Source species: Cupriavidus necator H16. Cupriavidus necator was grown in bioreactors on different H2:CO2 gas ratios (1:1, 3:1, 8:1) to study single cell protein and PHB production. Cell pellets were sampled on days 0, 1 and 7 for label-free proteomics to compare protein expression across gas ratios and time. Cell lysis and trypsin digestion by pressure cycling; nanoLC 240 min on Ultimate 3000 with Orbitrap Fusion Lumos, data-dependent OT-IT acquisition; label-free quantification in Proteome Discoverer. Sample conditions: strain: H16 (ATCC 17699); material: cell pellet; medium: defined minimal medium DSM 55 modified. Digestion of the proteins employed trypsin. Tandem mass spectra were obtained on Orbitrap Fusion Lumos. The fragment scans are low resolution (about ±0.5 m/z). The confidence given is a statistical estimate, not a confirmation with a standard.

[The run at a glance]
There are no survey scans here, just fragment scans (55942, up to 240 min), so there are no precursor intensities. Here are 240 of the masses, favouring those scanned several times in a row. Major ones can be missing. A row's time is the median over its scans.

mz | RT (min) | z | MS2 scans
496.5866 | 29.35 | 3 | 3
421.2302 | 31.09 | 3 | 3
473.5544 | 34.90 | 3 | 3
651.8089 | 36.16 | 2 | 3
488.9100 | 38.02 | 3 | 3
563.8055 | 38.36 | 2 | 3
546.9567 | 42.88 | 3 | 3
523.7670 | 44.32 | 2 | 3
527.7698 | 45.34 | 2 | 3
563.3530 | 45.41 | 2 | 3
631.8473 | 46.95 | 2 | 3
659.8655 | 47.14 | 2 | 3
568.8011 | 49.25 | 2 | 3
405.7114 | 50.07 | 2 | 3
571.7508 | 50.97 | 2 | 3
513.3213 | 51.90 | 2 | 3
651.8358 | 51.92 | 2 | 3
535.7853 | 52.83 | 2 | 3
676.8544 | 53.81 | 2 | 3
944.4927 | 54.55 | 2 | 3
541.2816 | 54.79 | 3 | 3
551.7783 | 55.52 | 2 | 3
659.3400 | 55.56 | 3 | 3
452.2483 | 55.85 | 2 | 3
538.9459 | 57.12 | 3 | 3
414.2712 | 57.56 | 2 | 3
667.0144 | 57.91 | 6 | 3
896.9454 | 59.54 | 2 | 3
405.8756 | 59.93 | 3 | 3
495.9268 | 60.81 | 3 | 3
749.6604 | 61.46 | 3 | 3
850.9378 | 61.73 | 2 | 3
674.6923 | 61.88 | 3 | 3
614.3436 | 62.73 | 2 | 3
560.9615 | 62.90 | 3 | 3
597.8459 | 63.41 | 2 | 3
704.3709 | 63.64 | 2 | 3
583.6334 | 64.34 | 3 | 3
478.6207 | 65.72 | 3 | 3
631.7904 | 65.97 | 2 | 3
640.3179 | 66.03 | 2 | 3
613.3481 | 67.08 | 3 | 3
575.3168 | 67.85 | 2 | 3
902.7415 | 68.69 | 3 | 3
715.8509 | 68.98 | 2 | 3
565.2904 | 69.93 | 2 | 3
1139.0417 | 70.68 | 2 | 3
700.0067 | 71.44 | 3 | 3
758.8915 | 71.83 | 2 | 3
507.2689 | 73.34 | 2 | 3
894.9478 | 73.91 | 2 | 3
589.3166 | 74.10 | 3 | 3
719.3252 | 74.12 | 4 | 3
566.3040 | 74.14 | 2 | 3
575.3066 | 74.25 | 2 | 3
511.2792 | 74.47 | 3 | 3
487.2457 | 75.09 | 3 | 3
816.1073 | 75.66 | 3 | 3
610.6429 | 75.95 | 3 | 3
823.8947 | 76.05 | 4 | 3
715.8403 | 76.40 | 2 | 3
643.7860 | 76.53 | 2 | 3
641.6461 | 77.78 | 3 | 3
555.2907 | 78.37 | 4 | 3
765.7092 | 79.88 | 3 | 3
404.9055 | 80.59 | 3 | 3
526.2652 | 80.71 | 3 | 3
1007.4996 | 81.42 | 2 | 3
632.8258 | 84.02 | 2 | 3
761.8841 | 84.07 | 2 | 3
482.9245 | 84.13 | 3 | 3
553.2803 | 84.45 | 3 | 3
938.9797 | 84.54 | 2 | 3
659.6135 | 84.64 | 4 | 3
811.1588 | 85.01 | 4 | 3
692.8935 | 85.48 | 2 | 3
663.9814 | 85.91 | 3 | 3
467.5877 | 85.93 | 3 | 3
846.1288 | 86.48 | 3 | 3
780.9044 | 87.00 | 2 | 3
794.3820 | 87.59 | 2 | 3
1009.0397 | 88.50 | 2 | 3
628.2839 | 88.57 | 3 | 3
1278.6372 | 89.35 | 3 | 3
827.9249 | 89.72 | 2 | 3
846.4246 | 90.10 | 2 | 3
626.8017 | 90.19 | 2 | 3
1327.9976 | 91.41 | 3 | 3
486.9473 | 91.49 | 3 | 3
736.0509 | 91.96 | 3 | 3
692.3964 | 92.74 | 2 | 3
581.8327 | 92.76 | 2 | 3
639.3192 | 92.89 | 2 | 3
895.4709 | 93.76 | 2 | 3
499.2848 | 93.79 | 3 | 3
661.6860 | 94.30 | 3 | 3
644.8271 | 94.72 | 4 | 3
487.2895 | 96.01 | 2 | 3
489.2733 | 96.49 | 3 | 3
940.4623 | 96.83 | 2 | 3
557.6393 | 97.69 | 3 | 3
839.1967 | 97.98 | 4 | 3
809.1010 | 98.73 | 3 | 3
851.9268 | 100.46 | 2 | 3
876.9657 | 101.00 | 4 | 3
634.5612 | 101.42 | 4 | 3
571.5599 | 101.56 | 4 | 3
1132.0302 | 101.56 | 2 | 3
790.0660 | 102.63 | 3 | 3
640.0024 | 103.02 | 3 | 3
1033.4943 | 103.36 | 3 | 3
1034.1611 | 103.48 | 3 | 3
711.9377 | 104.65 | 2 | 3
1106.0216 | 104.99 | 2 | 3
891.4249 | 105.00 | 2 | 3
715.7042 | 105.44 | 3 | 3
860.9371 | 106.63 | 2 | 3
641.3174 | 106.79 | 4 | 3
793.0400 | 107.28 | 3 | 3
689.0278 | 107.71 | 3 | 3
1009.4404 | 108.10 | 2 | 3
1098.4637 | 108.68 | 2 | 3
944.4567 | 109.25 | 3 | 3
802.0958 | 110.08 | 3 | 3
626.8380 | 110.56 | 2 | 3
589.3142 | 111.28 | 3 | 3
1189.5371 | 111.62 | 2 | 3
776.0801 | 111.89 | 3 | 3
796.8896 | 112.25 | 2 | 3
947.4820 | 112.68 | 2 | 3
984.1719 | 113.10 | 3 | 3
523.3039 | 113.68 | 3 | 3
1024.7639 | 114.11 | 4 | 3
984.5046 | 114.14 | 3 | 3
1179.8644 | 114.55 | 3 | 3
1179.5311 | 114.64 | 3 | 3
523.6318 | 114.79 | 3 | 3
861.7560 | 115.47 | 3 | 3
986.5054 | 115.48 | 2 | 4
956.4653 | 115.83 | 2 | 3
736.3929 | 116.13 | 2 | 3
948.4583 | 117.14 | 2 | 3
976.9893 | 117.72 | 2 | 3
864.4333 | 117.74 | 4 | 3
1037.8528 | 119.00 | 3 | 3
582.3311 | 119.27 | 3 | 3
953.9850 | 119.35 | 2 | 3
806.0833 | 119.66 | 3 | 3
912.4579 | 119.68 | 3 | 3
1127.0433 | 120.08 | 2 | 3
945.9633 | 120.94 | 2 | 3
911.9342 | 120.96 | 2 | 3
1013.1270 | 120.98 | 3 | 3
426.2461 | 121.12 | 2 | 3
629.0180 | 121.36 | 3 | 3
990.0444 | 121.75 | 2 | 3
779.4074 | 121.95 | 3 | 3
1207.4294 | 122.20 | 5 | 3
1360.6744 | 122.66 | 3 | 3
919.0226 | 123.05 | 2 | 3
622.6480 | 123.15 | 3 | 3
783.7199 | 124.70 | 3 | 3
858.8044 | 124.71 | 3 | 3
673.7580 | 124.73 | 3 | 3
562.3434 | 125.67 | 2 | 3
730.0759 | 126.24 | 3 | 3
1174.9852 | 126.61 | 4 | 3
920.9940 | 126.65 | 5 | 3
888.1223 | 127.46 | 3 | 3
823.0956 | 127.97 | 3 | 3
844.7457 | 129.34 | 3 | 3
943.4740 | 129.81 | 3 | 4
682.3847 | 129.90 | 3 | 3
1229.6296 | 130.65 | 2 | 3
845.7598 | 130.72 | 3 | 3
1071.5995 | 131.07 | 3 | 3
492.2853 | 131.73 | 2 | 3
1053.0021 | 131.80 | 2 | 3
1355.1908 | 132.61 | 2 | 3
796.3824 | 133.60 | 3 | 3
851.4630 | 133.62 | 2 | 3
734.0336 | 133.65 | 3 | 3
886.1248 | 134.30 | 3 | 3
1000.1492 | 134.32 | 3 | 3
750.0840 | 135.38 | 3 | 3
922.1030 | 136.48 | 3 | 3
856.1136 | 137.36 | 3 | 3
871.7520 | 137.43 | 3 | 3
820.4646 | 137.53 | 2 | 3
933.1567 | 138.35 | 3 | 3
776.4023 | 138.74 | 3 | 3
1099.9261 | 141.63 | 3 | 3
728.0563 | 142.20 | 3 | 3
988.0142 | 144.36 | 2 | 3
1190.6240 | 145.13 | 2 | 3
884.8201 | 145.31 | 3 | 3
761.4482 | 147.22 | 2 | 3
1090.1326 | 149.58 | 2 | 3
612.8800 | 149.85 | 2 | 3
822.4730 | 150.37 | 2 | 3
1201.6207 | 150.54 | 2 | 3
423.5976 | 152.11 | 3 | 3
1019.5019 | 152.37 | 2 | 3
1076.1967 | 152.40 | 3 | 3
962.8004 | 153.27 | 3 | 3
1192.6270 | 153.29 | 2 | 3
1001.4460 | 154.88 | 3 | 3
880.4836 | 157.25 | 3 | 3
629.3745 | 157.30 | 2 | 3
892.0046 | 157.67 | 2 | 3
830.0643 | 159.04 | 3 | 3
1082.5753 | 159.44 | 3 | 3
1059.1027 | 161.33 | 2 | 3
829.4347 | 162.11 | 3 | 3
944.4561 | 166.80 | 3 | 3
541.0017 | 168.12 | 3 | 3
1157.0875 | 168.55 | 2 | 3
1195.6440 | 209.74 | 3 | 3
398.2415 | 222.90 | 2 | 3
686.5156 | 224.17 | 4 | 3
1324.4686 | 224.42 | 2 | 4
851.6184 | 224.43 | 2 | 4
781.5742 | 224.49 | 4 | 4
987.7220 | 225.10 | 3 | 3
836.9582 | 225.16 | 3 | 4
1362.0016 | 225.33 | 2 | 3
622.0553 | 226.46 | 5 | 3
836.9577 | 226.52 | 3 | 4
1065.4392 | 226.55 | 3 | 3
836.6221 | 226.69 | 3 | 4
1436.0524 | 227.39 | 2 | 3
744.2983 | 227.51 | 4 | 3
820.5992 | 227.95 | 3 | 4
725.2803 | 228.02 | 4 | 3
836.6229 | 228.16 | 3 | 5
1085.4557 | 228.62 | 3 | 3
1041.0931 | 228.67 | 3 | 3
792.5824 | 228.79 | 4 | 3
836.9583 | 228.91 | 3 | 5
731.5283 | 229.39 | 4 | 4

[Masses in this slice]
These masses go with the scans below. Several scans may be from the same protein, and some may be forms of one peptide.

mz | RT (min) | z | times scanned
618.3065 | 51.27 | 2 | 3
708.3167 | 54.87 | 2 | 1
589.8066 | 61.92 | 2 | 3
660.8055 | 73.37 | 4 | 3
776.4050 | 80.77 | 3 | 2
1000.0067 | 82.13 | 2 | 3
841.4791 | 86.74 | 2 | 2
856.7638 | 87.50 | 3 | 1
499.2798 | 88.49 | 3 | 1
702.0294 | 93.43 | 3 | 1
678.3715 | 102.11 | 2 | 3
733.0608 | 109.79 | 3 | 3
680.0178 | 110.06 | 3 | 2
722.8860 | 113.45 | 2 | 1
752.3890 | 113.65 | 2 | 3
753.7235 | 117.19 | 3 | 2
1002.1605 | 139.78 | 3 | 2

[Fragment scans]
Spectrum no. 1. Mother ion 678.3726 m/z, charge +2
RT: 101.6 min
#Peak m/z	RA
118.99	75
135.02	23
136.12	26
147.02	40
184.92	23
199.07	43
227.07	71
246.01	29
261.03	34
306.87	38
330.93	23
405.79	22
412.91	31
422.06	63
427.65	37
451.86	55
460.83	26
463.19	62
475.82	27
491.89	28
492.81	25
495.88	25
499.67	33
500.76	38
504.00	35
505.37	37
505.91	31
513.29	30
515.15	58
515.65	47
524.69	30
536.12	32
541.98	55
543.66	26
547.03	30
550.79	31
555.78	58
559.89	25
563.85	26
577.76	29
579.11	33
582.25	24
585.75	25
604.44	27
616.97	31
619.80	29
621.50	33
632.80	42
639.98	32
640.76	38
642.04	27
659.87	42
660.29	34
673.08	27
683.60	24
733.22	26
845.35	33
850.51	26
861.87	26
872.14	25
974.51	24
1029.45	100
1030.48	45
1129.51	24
Interpretation: no peptide assigned

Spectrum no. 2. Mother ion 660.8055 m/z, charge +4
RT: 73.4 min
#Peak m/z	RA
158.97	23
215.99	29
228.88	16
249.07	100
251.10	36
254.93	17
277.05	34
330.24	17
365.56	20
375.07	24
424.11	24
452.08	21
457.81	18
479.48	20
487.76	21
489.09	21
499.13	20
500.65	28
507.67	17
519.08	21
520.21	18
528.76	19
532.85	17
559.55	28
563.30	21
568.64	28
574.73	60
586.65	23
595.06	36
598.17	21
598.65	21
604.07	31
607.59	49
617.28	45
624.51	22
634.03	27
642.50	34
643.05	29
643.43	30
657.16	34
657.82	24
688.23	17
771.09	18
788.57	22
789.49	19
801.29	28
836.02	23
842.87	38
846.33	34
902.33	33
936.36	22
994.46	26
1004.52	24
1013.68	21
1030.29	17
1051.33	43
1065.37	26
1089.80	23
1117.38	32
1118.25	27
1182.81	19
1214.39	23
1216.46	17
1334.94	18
Interpretation: IYDASYIDRTEPVSQGDAEHM[Oxidation]AR (near certain)
Peaks accounted for: {"249.07": "a2", "277.05": "b2", "330.24": "y5²⁺", "365.56": "y6²⁺", "657.16": "y12²⁺", "902.33": "y8", "1030.29": "y9", "1089.80": "y19²⁺", "1117.38": "y10", "1118.25": "y10 13C", "1182.81": "y21²⁺", "1216.46": "y11"}

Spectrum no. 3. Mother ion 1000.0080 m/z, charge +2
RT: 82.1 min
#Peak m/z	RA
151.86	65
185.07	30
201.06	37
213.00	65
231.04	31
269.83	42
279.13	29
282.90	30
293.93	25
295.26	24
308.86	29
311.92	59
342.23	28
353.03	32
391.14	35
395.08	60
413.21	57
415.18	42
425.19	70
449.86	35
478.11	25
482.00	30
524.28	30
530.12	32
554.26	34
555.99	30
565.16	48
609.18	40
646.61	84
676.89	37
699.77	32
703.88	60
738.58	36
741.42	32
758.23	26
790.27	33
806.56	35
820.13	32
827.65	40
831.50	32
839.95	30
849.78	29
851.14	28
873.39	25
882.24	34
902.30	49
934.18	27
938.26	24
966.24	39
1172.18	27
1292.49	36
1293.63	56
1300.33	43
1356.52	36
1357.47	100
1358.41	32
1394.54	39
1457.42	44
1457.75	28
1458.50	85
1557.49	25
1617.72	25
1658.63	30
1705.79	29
Interpretation: IVETVTGPDGQPVEVSPM[Oxidation]K (near certain)
Peaks accounted for: {"185.07": "a2", "213.00": "b2", "293.93": "y2", "342.23": "b3", "391.14": "y3", "425.19": "b4-H2O", "478.11": "y4", "524.28": "b5-H2O", "902.30": "y8", "1293.63": "b13", "1356.52": "y13", "1457.42": "y14", "1705.79": "b17"}

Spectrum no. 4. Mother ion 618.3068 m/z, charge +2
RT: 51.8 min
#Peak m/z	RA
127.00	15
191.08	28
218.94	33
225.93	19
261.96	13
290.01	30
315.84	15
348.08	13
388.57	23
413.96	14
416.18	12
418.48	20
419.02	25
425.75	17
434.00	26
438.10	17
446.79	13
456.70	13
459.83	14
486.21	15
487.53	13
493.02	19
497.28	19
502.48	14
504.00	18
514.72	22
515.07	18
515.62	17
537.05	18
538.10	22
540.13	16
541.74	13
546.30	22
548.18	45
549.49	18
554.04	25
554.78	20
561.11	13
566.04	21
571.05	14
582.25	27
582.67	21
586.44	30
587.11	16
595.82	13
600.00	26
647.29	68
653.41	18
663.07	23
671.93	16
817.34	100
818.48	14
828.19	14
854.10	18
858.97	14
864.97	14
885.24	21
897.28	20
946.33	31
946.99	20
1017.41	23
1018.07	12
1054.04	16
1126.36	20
Interpretation: M[Oxidation]AAEGLVTGASGR (near certain)
Peaks accounted for: {"191.08": "a2", "218.94": "b2", "261.96": "a3", "290.01": "b3", "419.02": "b4", "548.18": "y6", "647.29": "y7", "817.34": "y9", "818.48": "y9 13C", "946.33": "y10", "1017.41": "y11"}

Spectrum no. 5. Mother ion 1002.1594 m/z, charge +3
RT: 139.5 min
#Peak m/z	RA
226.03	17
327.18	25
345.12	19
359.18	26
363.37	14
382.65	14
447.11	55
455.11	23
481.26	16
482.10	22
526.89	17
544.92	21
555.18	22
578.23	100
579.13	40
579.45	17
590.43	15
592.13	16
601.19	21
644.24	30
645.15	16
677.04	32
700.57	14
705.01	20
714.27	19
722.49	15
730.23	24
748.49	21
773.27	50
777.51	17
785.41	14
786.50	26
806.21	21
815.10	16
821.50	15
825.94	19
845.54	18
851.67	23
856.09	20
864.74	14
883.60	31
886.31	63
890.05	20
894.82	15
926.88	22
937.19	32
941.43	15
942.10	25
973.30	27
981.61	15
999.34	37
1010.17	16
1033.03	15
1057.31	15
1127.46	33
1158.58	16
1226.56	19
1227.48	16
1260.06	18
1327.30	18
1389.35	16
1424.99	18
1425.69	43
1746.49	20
Interpretation: TEQQNPQQENTYGASSIQILEGLEAVR selected as M+1 (very likely)
Peaks accounted for: {"345.12": "y3", "601.19": "b5", "644.24": "y6", "645.15": "y6 13C", "773.27": "y7", "886.31": "y8", "894.82": "y17-H2O²⁺", "937.19": "b8-NH3", "999.34": "y9", "1127.46": "y10"}

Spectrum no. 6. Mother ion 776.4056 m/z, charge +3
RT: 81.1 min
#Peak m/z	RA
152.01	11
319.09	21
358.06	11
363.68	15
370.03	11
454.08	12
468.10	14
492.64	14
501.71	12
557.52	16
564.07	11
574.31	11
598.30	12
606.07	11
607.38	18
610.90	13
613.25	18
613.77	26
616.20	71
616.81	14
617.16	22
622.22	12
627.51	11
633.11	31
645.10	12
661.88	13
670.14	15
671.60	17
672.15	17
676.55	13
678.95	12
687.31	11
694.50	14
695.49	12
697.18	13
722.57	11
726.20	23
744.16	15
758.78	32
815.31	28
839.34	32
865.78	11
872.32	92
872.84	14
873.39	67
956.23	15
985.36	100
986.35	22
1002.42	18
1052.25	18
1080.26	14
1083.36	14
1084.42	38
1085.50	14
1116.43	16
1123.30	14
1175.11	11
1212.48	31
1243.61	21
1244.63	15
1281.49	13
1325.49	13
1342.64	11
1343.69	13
Interpretation: YLKEQNPEIQVIGAQPAEGSR (near certain)
Peaks accounted for: {"319.09": "y3", "501.71": "b8²⁺", "613.25": "b10-H2O²⁺", "616.20": "y6", "622.22": "b10²⁺", "744.16": "y7", "815.31": "y8", "872.32": "y9", "985.36": "y10", "986.35": "y10 13C", "1002.42": "b8", "1084.42": "y11", "1085.50": "y11 13C", "1212.48": "y12", "1243.61": "b10", "1244.63": "b10 13C", "1325.49": "y13 or b11-NH3", "1342.64": "b11"}

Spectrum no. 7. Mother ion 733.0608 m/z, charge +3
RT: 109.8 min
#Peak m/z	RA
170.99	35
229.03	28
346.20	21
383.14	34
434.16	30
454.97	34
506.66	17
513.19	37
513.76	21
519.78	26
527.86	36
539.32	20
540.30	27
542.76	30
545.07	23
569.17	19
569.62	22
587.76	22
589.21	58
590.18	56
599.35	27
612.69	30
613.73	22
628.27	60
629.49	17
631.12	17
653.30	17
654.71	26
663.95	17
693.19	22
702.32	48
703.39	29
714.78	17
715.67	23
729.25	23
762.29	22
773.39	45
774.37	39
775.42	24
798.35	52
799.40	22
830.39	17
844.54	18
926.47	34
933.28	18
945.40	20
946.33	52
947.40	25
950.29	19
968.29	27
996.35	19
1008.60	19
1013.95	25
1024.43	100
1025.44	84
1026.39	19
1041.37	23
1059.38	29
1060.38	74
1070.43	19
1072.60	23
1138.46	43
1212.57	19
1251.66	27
Interpretation: AVLVRPDGSEINGDALTELAR selected as M+1 (near certain)
Peaks accounted for: {"170.99": "b2", "229.03": "y2-NH3", "383.14": "b4", "513.19": "b10²⁺", "539.32": "b5", "569.17": "b11²⁺", "589.21": "y5", "654.71": "b13²⁺", "702.32": "y6", "703.39": "y6 13C", "773.39": "y7", "945.40": "y9", "1013.95": "y19²⁺", "1024.43": "b10", "1059.38": "y10", "1251.66": "b12"}

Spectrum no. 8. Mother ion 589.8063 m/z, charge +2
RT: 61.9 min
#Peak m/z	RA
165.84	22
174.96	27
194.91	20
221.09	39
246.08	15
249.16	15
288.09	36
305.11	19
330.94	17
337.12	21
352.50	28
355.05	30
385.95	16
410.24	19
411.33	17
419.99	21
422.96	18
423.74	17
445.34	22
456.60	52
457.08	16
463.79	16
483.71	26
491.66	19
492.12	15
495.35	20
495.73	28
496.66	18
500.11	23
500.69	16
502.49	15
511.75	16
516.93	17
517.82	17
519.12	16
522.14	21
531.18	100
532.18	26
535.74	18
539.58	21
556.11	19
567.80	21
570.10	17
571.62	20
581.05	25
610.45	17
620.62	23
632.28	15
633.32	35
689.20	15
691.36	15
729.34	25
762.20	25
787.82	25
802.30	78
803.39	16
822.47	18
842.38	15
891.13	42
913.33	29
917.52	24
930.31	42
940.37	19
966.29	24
Interpretation: TFQGLTPEGTK (near certain)
Peaks accounted for: {"221.09": "a2", "249.16": "b2", "288.09": "y3-NH3", "305.11": "y3", "531.18": "y5", "532.18": "y5 13C", "581.05": "prec-H2O²⁺", "632.28": "y6", "802.30": "y8", "803.39": "y8 13C", "913.33": "b9-H2O or y9-NH3", "930.31": "y9"}

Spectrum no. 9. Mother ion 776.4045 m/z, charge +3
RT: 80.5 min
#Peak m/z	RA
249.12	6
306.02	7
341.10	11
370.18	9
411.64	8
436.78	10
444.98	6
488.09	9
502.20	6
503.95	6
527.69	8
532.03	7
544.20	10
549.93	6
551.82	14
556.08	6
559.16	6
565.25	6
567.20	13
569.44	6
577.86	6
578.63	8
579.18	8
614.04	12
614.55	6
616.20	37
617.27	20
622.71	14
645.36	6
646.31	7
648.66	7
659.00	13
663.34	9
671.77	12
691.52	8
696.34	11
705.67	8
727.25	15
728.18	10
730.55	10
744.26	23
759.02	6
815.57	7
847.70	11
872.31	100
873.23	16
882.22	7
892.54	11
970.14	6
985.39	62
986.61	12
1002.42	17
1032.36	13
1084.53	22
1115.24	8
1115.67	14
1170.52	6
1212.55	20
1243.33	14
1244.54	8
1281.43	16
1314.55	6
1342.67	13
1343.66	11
The same precursor as scan 6. The peaks in common include scan 6's b10²⁺, b11, y6, y7, y9, y10, y11 and y12.
Interpretation: YLKEQNPEIQVIGAQPAEGSR (very likely)
Peaks accounted for: {"249.12": "a2", "436.78": "y9²⁺", "616.20": "y6", "622.71": "b10²⁺", "671.77": "b11²⁺", "727.25": "y7-NH3", "744.26": "y7", "872.31": "y9", "873.23": "y9 13C", "985.39": "y10", "1002.42": "b8", "1084.53": "y11", "1212.55": "y12", "1342.67": "b11", "1343.66": "b11 13C"}

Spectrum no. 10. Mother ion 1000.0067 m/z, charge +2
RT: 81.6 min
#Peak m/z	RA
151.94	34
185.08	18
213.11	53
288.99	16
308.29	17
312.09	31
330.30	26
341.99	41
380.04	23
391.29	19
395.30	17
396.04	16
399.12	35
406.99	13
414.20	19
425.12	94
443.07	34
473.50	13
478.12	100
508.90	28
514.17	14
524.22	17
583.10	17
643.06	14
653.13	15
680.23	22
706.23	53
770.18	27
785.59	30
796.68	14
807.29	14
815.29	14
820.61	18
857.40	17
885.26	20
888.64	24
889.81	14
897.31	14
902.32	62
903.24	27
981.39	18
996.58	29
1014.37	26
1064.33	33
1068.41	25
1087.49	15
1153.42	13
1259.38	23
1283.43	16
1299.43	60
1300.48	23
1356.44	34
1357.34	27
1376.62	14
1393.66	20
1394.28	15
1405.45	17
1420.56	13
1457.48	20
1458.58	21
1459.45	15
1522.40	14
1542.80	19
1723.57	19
The same precursor as scan 3. The peaks in common include that scan's b2, b3, y4, y8, y13 and y14.
Interpretation: IVETVTGPDGQPVEVSPM[Oxidation]K (near certain)
Peaks accounted for: {"185.08": "a2", "213.11": "b2", "341.99": "b3", "425.12": "b4-H2O", "443.07": "b4", "478.12": "y4", "514.17": "a5", "524.22": "b5-H2O", "706.23": "y6", "885.26": "y8-NH3", "902.32": "y8", "903.24": "y8 13C", "1087.49": "y10", "1299.43": "y12", "1300.48": "y12 13C", "1356.44": "y13", "1357.34": "y13 13C", "1405.45": "b14-NH3", "1457.48": "y14", "1458.58": "y14 13C"}

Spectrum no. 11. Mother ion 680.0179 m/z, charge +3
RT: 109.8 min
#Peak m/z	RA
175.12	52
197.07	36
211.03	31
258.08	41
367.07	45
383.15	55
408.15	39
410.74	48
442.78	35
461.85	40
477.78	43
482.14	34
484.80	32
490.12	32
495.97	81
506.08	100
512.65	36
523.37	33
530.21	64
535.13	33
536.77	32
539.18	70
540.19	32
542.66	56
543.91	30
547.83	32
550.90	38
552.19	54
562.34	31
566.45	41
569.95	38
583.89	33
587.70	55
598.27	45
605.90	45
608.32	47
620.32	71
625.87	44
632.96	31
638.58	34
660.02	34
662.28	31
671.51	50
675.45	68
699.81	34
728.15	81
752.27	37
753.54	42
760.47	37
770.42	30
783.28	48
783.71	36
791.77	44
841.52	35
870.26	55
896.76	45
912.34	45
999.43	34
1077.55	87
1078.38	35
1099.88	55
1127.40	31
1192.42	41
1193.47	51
Interpretation: VSLGVQDFDPEVQQAIHR (near certain)
Peaks accounted for: {"175.12": "y1", "539.18": "y9²⁺", "728.15": "y12²⁺", "752.27": "y6", "791.77": "y13²⁺", "841.52": "y14²⁺", "870.26": "y15²⁺", "1077.55": "y9", "1078.38": "y9 13C", "1192.42": "y10"}

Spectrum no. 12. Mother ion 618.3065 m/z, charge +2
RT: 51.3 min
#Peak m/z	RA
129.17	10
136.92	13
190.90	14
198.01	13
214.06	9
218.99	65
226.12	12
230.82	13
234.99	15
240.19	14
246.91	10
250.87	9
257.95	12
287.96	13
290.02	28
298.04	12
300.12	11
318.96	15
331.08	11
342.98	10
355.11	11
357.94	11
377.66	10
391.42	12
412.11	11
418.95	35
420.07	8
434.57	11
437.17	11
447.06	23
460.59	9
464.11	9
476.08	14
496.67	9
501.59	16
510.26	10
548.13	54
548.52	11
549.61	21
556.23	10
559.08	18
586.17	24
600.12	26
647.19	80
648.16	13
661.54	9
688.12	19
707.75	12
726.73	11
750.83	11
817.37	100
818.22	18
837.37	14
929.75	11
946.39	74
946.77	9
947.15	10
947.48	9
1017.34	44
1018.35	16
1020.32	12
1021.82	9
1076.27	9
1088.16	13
Same precursor as scan 4. The peaks in common include that scan's b2, b3, b4, y6, y7, y9, y10 and y11.
Interpretation: M[Oxidation]AAEGLVTGASGR (near certain)
Peaks accounted for: {"190.90": "a2", "214.06": "y2-H2O", "218.99": "b2", "290.02": "b3", "318.96": "y3", "418.95": "b4", "420.07": "b4 13C", "447.06": "y5", "476.08": "b5", "548.13": "y6", "647.19": "y7", "648.16": "y7 13C", "688.12": "b7", "817.37": "y9", "818.22": "y9 13C", "946.39": "y10", "1017.34": "y11", "1018.35": "y11 13C"}

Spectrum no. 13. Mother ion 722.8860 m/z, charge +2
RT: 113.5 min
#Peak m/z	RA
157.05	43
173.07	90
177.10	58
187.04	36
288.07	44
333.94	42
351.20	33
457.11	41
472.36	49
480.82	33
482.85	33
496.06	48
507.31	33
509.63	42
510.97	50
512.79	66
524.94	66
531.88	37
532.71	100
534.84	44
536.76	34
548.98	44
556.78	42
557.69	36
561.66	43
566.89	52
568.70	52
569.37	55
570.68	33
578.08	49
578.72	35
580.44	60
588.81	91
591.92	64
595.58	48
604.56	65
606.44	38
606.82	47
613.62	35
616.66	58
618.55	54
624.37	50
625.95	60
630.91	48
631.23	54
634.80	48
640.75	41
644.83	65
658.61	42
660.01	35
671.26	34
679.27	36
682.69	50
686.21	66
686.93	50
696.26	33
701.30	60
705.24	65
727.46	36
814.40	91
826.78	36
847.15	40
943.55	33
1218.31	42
Interpretation: SLDDAELTQLALR (near certain)
Peaks accounted for: {"157.05": "y1-H2O", "173.07": "a2", "288.07": "y2 or a3", "351.20": "y6²⁺", "472.36": "y4 or y8²⁺", "631.23": "b6", "679.27": "y12²⁺", "701.30": "y6", "814.40": "y7", "943.55": "y8"}

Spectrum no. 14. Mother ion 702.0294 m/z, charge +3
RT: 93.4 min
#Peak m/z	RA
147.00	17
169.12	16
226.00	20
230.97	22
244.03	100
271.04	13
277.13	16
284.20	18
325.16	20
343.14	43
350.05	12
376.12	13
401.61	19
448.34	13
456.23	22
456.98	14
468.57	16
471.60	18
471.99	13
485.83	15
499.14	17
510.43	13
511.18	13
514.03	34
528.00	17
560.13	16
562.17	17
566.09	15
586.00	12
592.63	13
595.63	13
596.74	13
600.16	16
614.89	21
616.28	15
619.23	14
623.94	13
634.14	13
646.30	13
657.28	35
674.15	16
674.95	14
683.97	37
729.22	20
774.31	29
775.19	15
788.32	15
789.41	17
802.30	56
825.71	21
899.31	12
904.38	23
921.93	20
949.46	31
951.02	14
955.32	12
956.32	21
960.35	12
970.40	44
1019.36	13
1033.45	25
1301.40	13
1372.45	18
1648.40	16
Interpretation: ADYQRPAPATEDGLYLVPK (near certain)
Peaks accounted for: {"147.00": "y1", "226.00": "y2-H2O", "244.03": "y2", "325.16": "y3-H2O", "343.14": "y3", "350.05": "b3", "401.61": "b7²⁺", "456.23": "y4", "485.83": "b9²⁺", "616.28": "b5-H2O", "619.23": "y5", "634.14": "b5", "774.31": "a7", "789.41": "y7", "802.30": "b7", "899.31": "b8", "904.38": "y8", "921.93": "b17-H2O²⁺", "970.40": "b9", "1033.45": "y9", "1372.45": "b13"}

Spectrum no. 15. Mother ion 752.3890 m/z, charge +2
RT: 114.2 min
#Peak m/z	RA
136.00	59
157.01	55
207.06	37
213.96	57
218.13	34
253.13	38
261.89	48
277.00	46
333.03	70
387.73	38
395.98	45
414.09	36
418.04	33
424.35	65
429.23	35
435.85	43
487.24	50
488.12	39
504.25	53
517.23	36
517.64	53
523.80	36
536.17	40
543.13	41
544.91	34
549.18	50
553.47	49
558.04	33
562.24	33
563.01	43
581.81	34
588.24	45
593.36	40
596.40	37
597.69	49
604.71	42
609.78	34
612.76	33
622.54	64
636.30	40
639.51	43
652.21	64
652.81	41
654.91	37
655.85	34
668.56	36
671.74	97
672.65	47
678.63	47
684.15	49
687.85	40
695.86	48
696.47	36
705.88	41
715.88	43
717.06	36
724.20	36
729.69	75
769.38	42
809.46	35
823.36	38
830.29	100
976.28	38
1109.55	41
Interpretation: ALNDFLLETPGDAK (near certain)
Peaks accounted for: {"157.01": "a2", "218.13": "y2", "333.03": "y3", "414.09": "b4", "487.24": "y5", "543.13": "b5-H2O", "588.24": "y6", "830.29": "y8"}

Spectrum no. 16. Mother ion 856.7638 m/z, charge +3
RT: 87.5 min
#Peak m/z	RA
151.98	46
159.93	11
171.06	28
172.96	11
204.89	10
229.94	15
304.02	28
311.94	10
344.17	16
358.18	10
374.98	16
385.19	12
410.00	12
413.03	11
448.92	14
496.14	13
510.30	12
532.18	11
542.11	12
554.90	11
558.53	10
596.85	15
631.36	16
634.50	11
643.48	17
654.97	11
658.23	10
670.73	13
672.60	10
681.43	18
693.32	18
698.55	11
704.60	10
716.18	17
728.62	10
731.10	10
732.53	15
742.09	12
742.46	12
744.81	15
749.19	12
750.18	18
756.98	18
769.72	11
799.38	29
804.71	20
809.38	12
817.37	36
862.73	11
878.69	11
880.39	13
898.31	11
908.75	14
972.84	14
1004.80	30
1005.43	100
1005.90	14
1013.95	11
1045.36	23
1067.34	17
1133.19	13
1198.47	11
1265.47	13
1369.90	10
Interpretation: unassigned

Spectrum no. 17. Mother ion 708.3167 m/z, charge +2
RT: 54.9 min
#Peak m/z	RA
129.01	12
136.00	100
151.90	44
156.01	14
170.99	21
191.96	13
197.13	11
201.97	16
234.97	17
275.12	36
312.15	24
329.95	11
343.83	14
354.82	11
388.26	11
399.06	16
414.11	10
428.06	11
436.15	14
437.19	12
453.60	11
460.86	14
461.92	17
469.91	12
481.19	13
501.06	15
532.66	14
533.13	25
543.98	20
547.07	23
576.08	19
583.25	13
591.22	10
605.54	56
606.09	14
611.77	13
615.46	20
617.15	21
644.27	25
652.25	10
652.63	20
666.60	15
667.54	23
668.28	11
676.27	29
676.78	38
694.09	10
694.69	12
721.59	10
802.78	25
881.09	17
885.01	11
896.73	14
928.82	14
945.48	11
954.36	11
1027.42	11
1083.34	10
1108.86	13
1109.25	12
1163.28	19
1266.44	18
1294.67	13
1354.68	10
Interpretation: no peptide assigned

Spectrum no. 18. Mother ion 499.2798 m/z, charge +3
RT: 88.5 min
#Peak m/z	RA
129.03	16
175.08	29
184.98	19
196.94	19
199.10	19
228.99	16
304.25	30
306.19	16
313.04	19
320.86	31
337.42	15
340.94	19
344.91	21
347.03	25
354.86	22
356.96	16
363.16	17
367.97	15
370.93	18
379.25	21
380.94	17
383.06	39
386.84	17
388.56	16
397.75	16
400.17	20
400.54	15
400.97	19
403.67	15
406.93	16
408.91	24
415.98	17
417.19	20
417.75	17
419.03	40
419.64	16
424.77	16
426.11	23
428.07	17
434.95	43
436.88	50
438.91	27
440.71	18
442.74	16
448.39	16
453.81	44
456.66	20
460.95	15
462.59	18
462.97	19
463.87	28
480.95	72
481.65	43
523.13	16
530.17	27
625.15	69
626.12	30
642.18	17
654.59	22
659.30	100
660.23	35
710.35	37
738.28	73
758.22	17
Interpretation: GRPEGQIVEIIER (near certain)
Peaks accounted for: {"175.08": "y1", "304.25": "y2 or b6-H2O²⁺", "313.04": "b6²⁺", "400.17": "y3-NH3", "417.19": "y3", "419.03": "b8²⁺", "530.17": "y4", "625.15": "b6", "626.12": "b6 13C", "642.18": "y11²⁺ or y5-NH3", "659.30": "y5", "660.23": "y5 13C", "738.28": "b7", "758.22": "y6"}

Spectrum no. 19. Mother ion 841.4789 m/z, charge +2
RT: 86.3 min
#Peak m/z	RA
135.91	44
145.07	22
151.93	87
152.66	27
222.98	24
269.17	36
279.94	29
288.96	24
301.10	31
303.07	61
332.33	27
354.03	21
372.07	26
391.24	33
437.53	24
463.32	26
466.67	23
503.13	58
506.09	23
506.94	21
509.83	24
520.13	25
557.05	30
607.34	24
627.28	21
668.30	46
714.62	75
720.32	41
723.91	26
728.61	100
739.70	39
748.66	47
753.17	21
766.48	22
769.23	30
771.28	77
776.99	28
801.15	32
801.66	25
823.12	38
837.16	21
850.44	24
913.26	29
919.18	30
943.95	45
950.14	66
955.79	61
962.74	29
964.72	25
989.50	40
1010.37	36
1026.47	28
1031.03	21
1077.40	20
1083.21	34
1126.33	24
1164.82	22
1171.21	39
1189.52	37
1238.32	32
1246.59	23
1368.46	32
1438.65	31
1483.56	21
Interpretation: LLSEGGVLVVAPEDKR (very likely)
Peaks accounted for: {"303.07": "y2", "557.05": "b6", "627.28": "y5-NH3", "728.61": "y14²⁺", "769.23": "b8", "850.44": "b9-H2O", "1026.47": "y9", "1246.59": "b13-H2O", "1368.46": "y13"}

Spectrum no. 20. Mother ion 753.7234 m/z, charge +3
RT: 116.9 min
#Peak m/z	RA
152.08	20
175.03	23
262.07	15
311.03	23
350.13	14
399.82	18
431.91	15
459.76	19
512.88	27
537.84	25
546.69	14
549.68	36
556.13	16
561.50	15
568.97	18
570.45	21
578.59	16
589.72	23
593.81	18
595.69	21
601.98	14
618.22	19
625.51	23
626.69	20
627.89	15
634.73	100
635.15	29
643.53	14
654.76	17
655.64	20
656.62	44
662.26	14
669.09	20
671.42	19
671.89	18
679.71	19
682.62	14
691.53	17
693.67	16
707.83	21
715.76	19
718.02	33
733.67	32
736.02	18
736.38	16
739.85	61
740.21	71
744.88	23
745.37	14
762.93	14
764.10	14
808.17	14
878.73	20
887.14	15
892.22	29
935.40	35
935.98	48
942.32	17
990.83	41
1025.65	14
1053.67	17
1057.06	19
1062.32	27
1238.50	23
Interpretation: M[Oxidation]NQNNYPIPSREEILGVLR (near certain)
Peaks accounted for: {"175.03": "y1", "262.07": "b2", "618.22": "b5", "634.73": "y11²⁺", "691.53": "y12²⁺", "740.21": "y13²⁺", "878.73": "y15²⁺", "935.98": "y16²⁺", "1057.06": "y18²⁺"}

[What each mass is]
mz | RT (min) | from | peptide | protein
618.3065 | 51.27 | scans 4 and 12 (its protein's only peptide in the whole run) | M[Oxidation]AAEGLVTGASGR | selD (rests on one peptide)
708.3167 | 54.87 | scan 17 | unassigned | -
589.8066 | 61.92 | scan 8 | TFQGLTPEGTK | gyrB
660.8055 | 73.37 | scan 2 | IYDASYIDRTEPVSQGDAEHM[Oxidation]AR | cysK1
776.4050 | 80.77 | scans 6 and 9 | YLKEQNPEIQVIGAQPAEGSR | cysK1
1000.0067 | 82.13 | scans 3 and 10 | IVETVTGPDGQPVEVSPM[Oxidation]K | gyrB
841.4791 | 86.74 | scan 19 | LLSEGGVLVVAPEDKR | rnr
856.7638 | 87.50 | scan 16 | unassigned | -
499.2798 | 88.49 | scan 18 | GRPEGQIVEIIER | rnr
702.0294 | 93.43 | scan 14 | ADYQRPAPATEDGLYLVPK | gatC
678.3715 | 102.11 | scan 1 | unassigned | -
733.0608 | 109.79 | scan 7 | AVLVRPDGSEINGDALTELAR selected as M+1 | gyrB
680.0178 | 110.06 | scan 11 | VSLGVQDFDPEVQQAIHR | hemN
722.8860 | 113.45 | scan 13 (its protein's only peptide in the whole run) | SLDDAELTQLALR | Replication-associated recombination protein A (Q0KDL0) (rests on one peptide)
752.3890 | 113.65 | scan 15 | ALNDFLLETPGDAK | gyrB
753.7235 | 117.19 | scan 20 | M[Oxidation]NQNNYPIPSREEILGVLR | rnr
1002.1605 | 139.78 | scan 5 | TEQQNPQQENTYGASSIQILEGLEAVR selected as M+1 | gyrB

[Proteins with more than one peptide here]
- Scans 2, 6 and 9: 2 peptides of Cysteine synthase (cysK1, Q0KDG7). These scans cover residues 191-211 and 226-248 of its 300 residues.
- Scans 3, 5, 7, 8, 10 and 15: 5 peptides of DNA gyrase subunit B (gyrB, Q0KFR6). These scans cover residues 2-28, 166-184, 384-397, 592-612 and 729-739 of its 841 residues.
- Scans 18, 19 and 20: 3 peptides of Ribonuclease R (rnr, A0AAE5ZEA1). These scans cover residues 1-19, 124-136 and 145-160 of its 867 residues.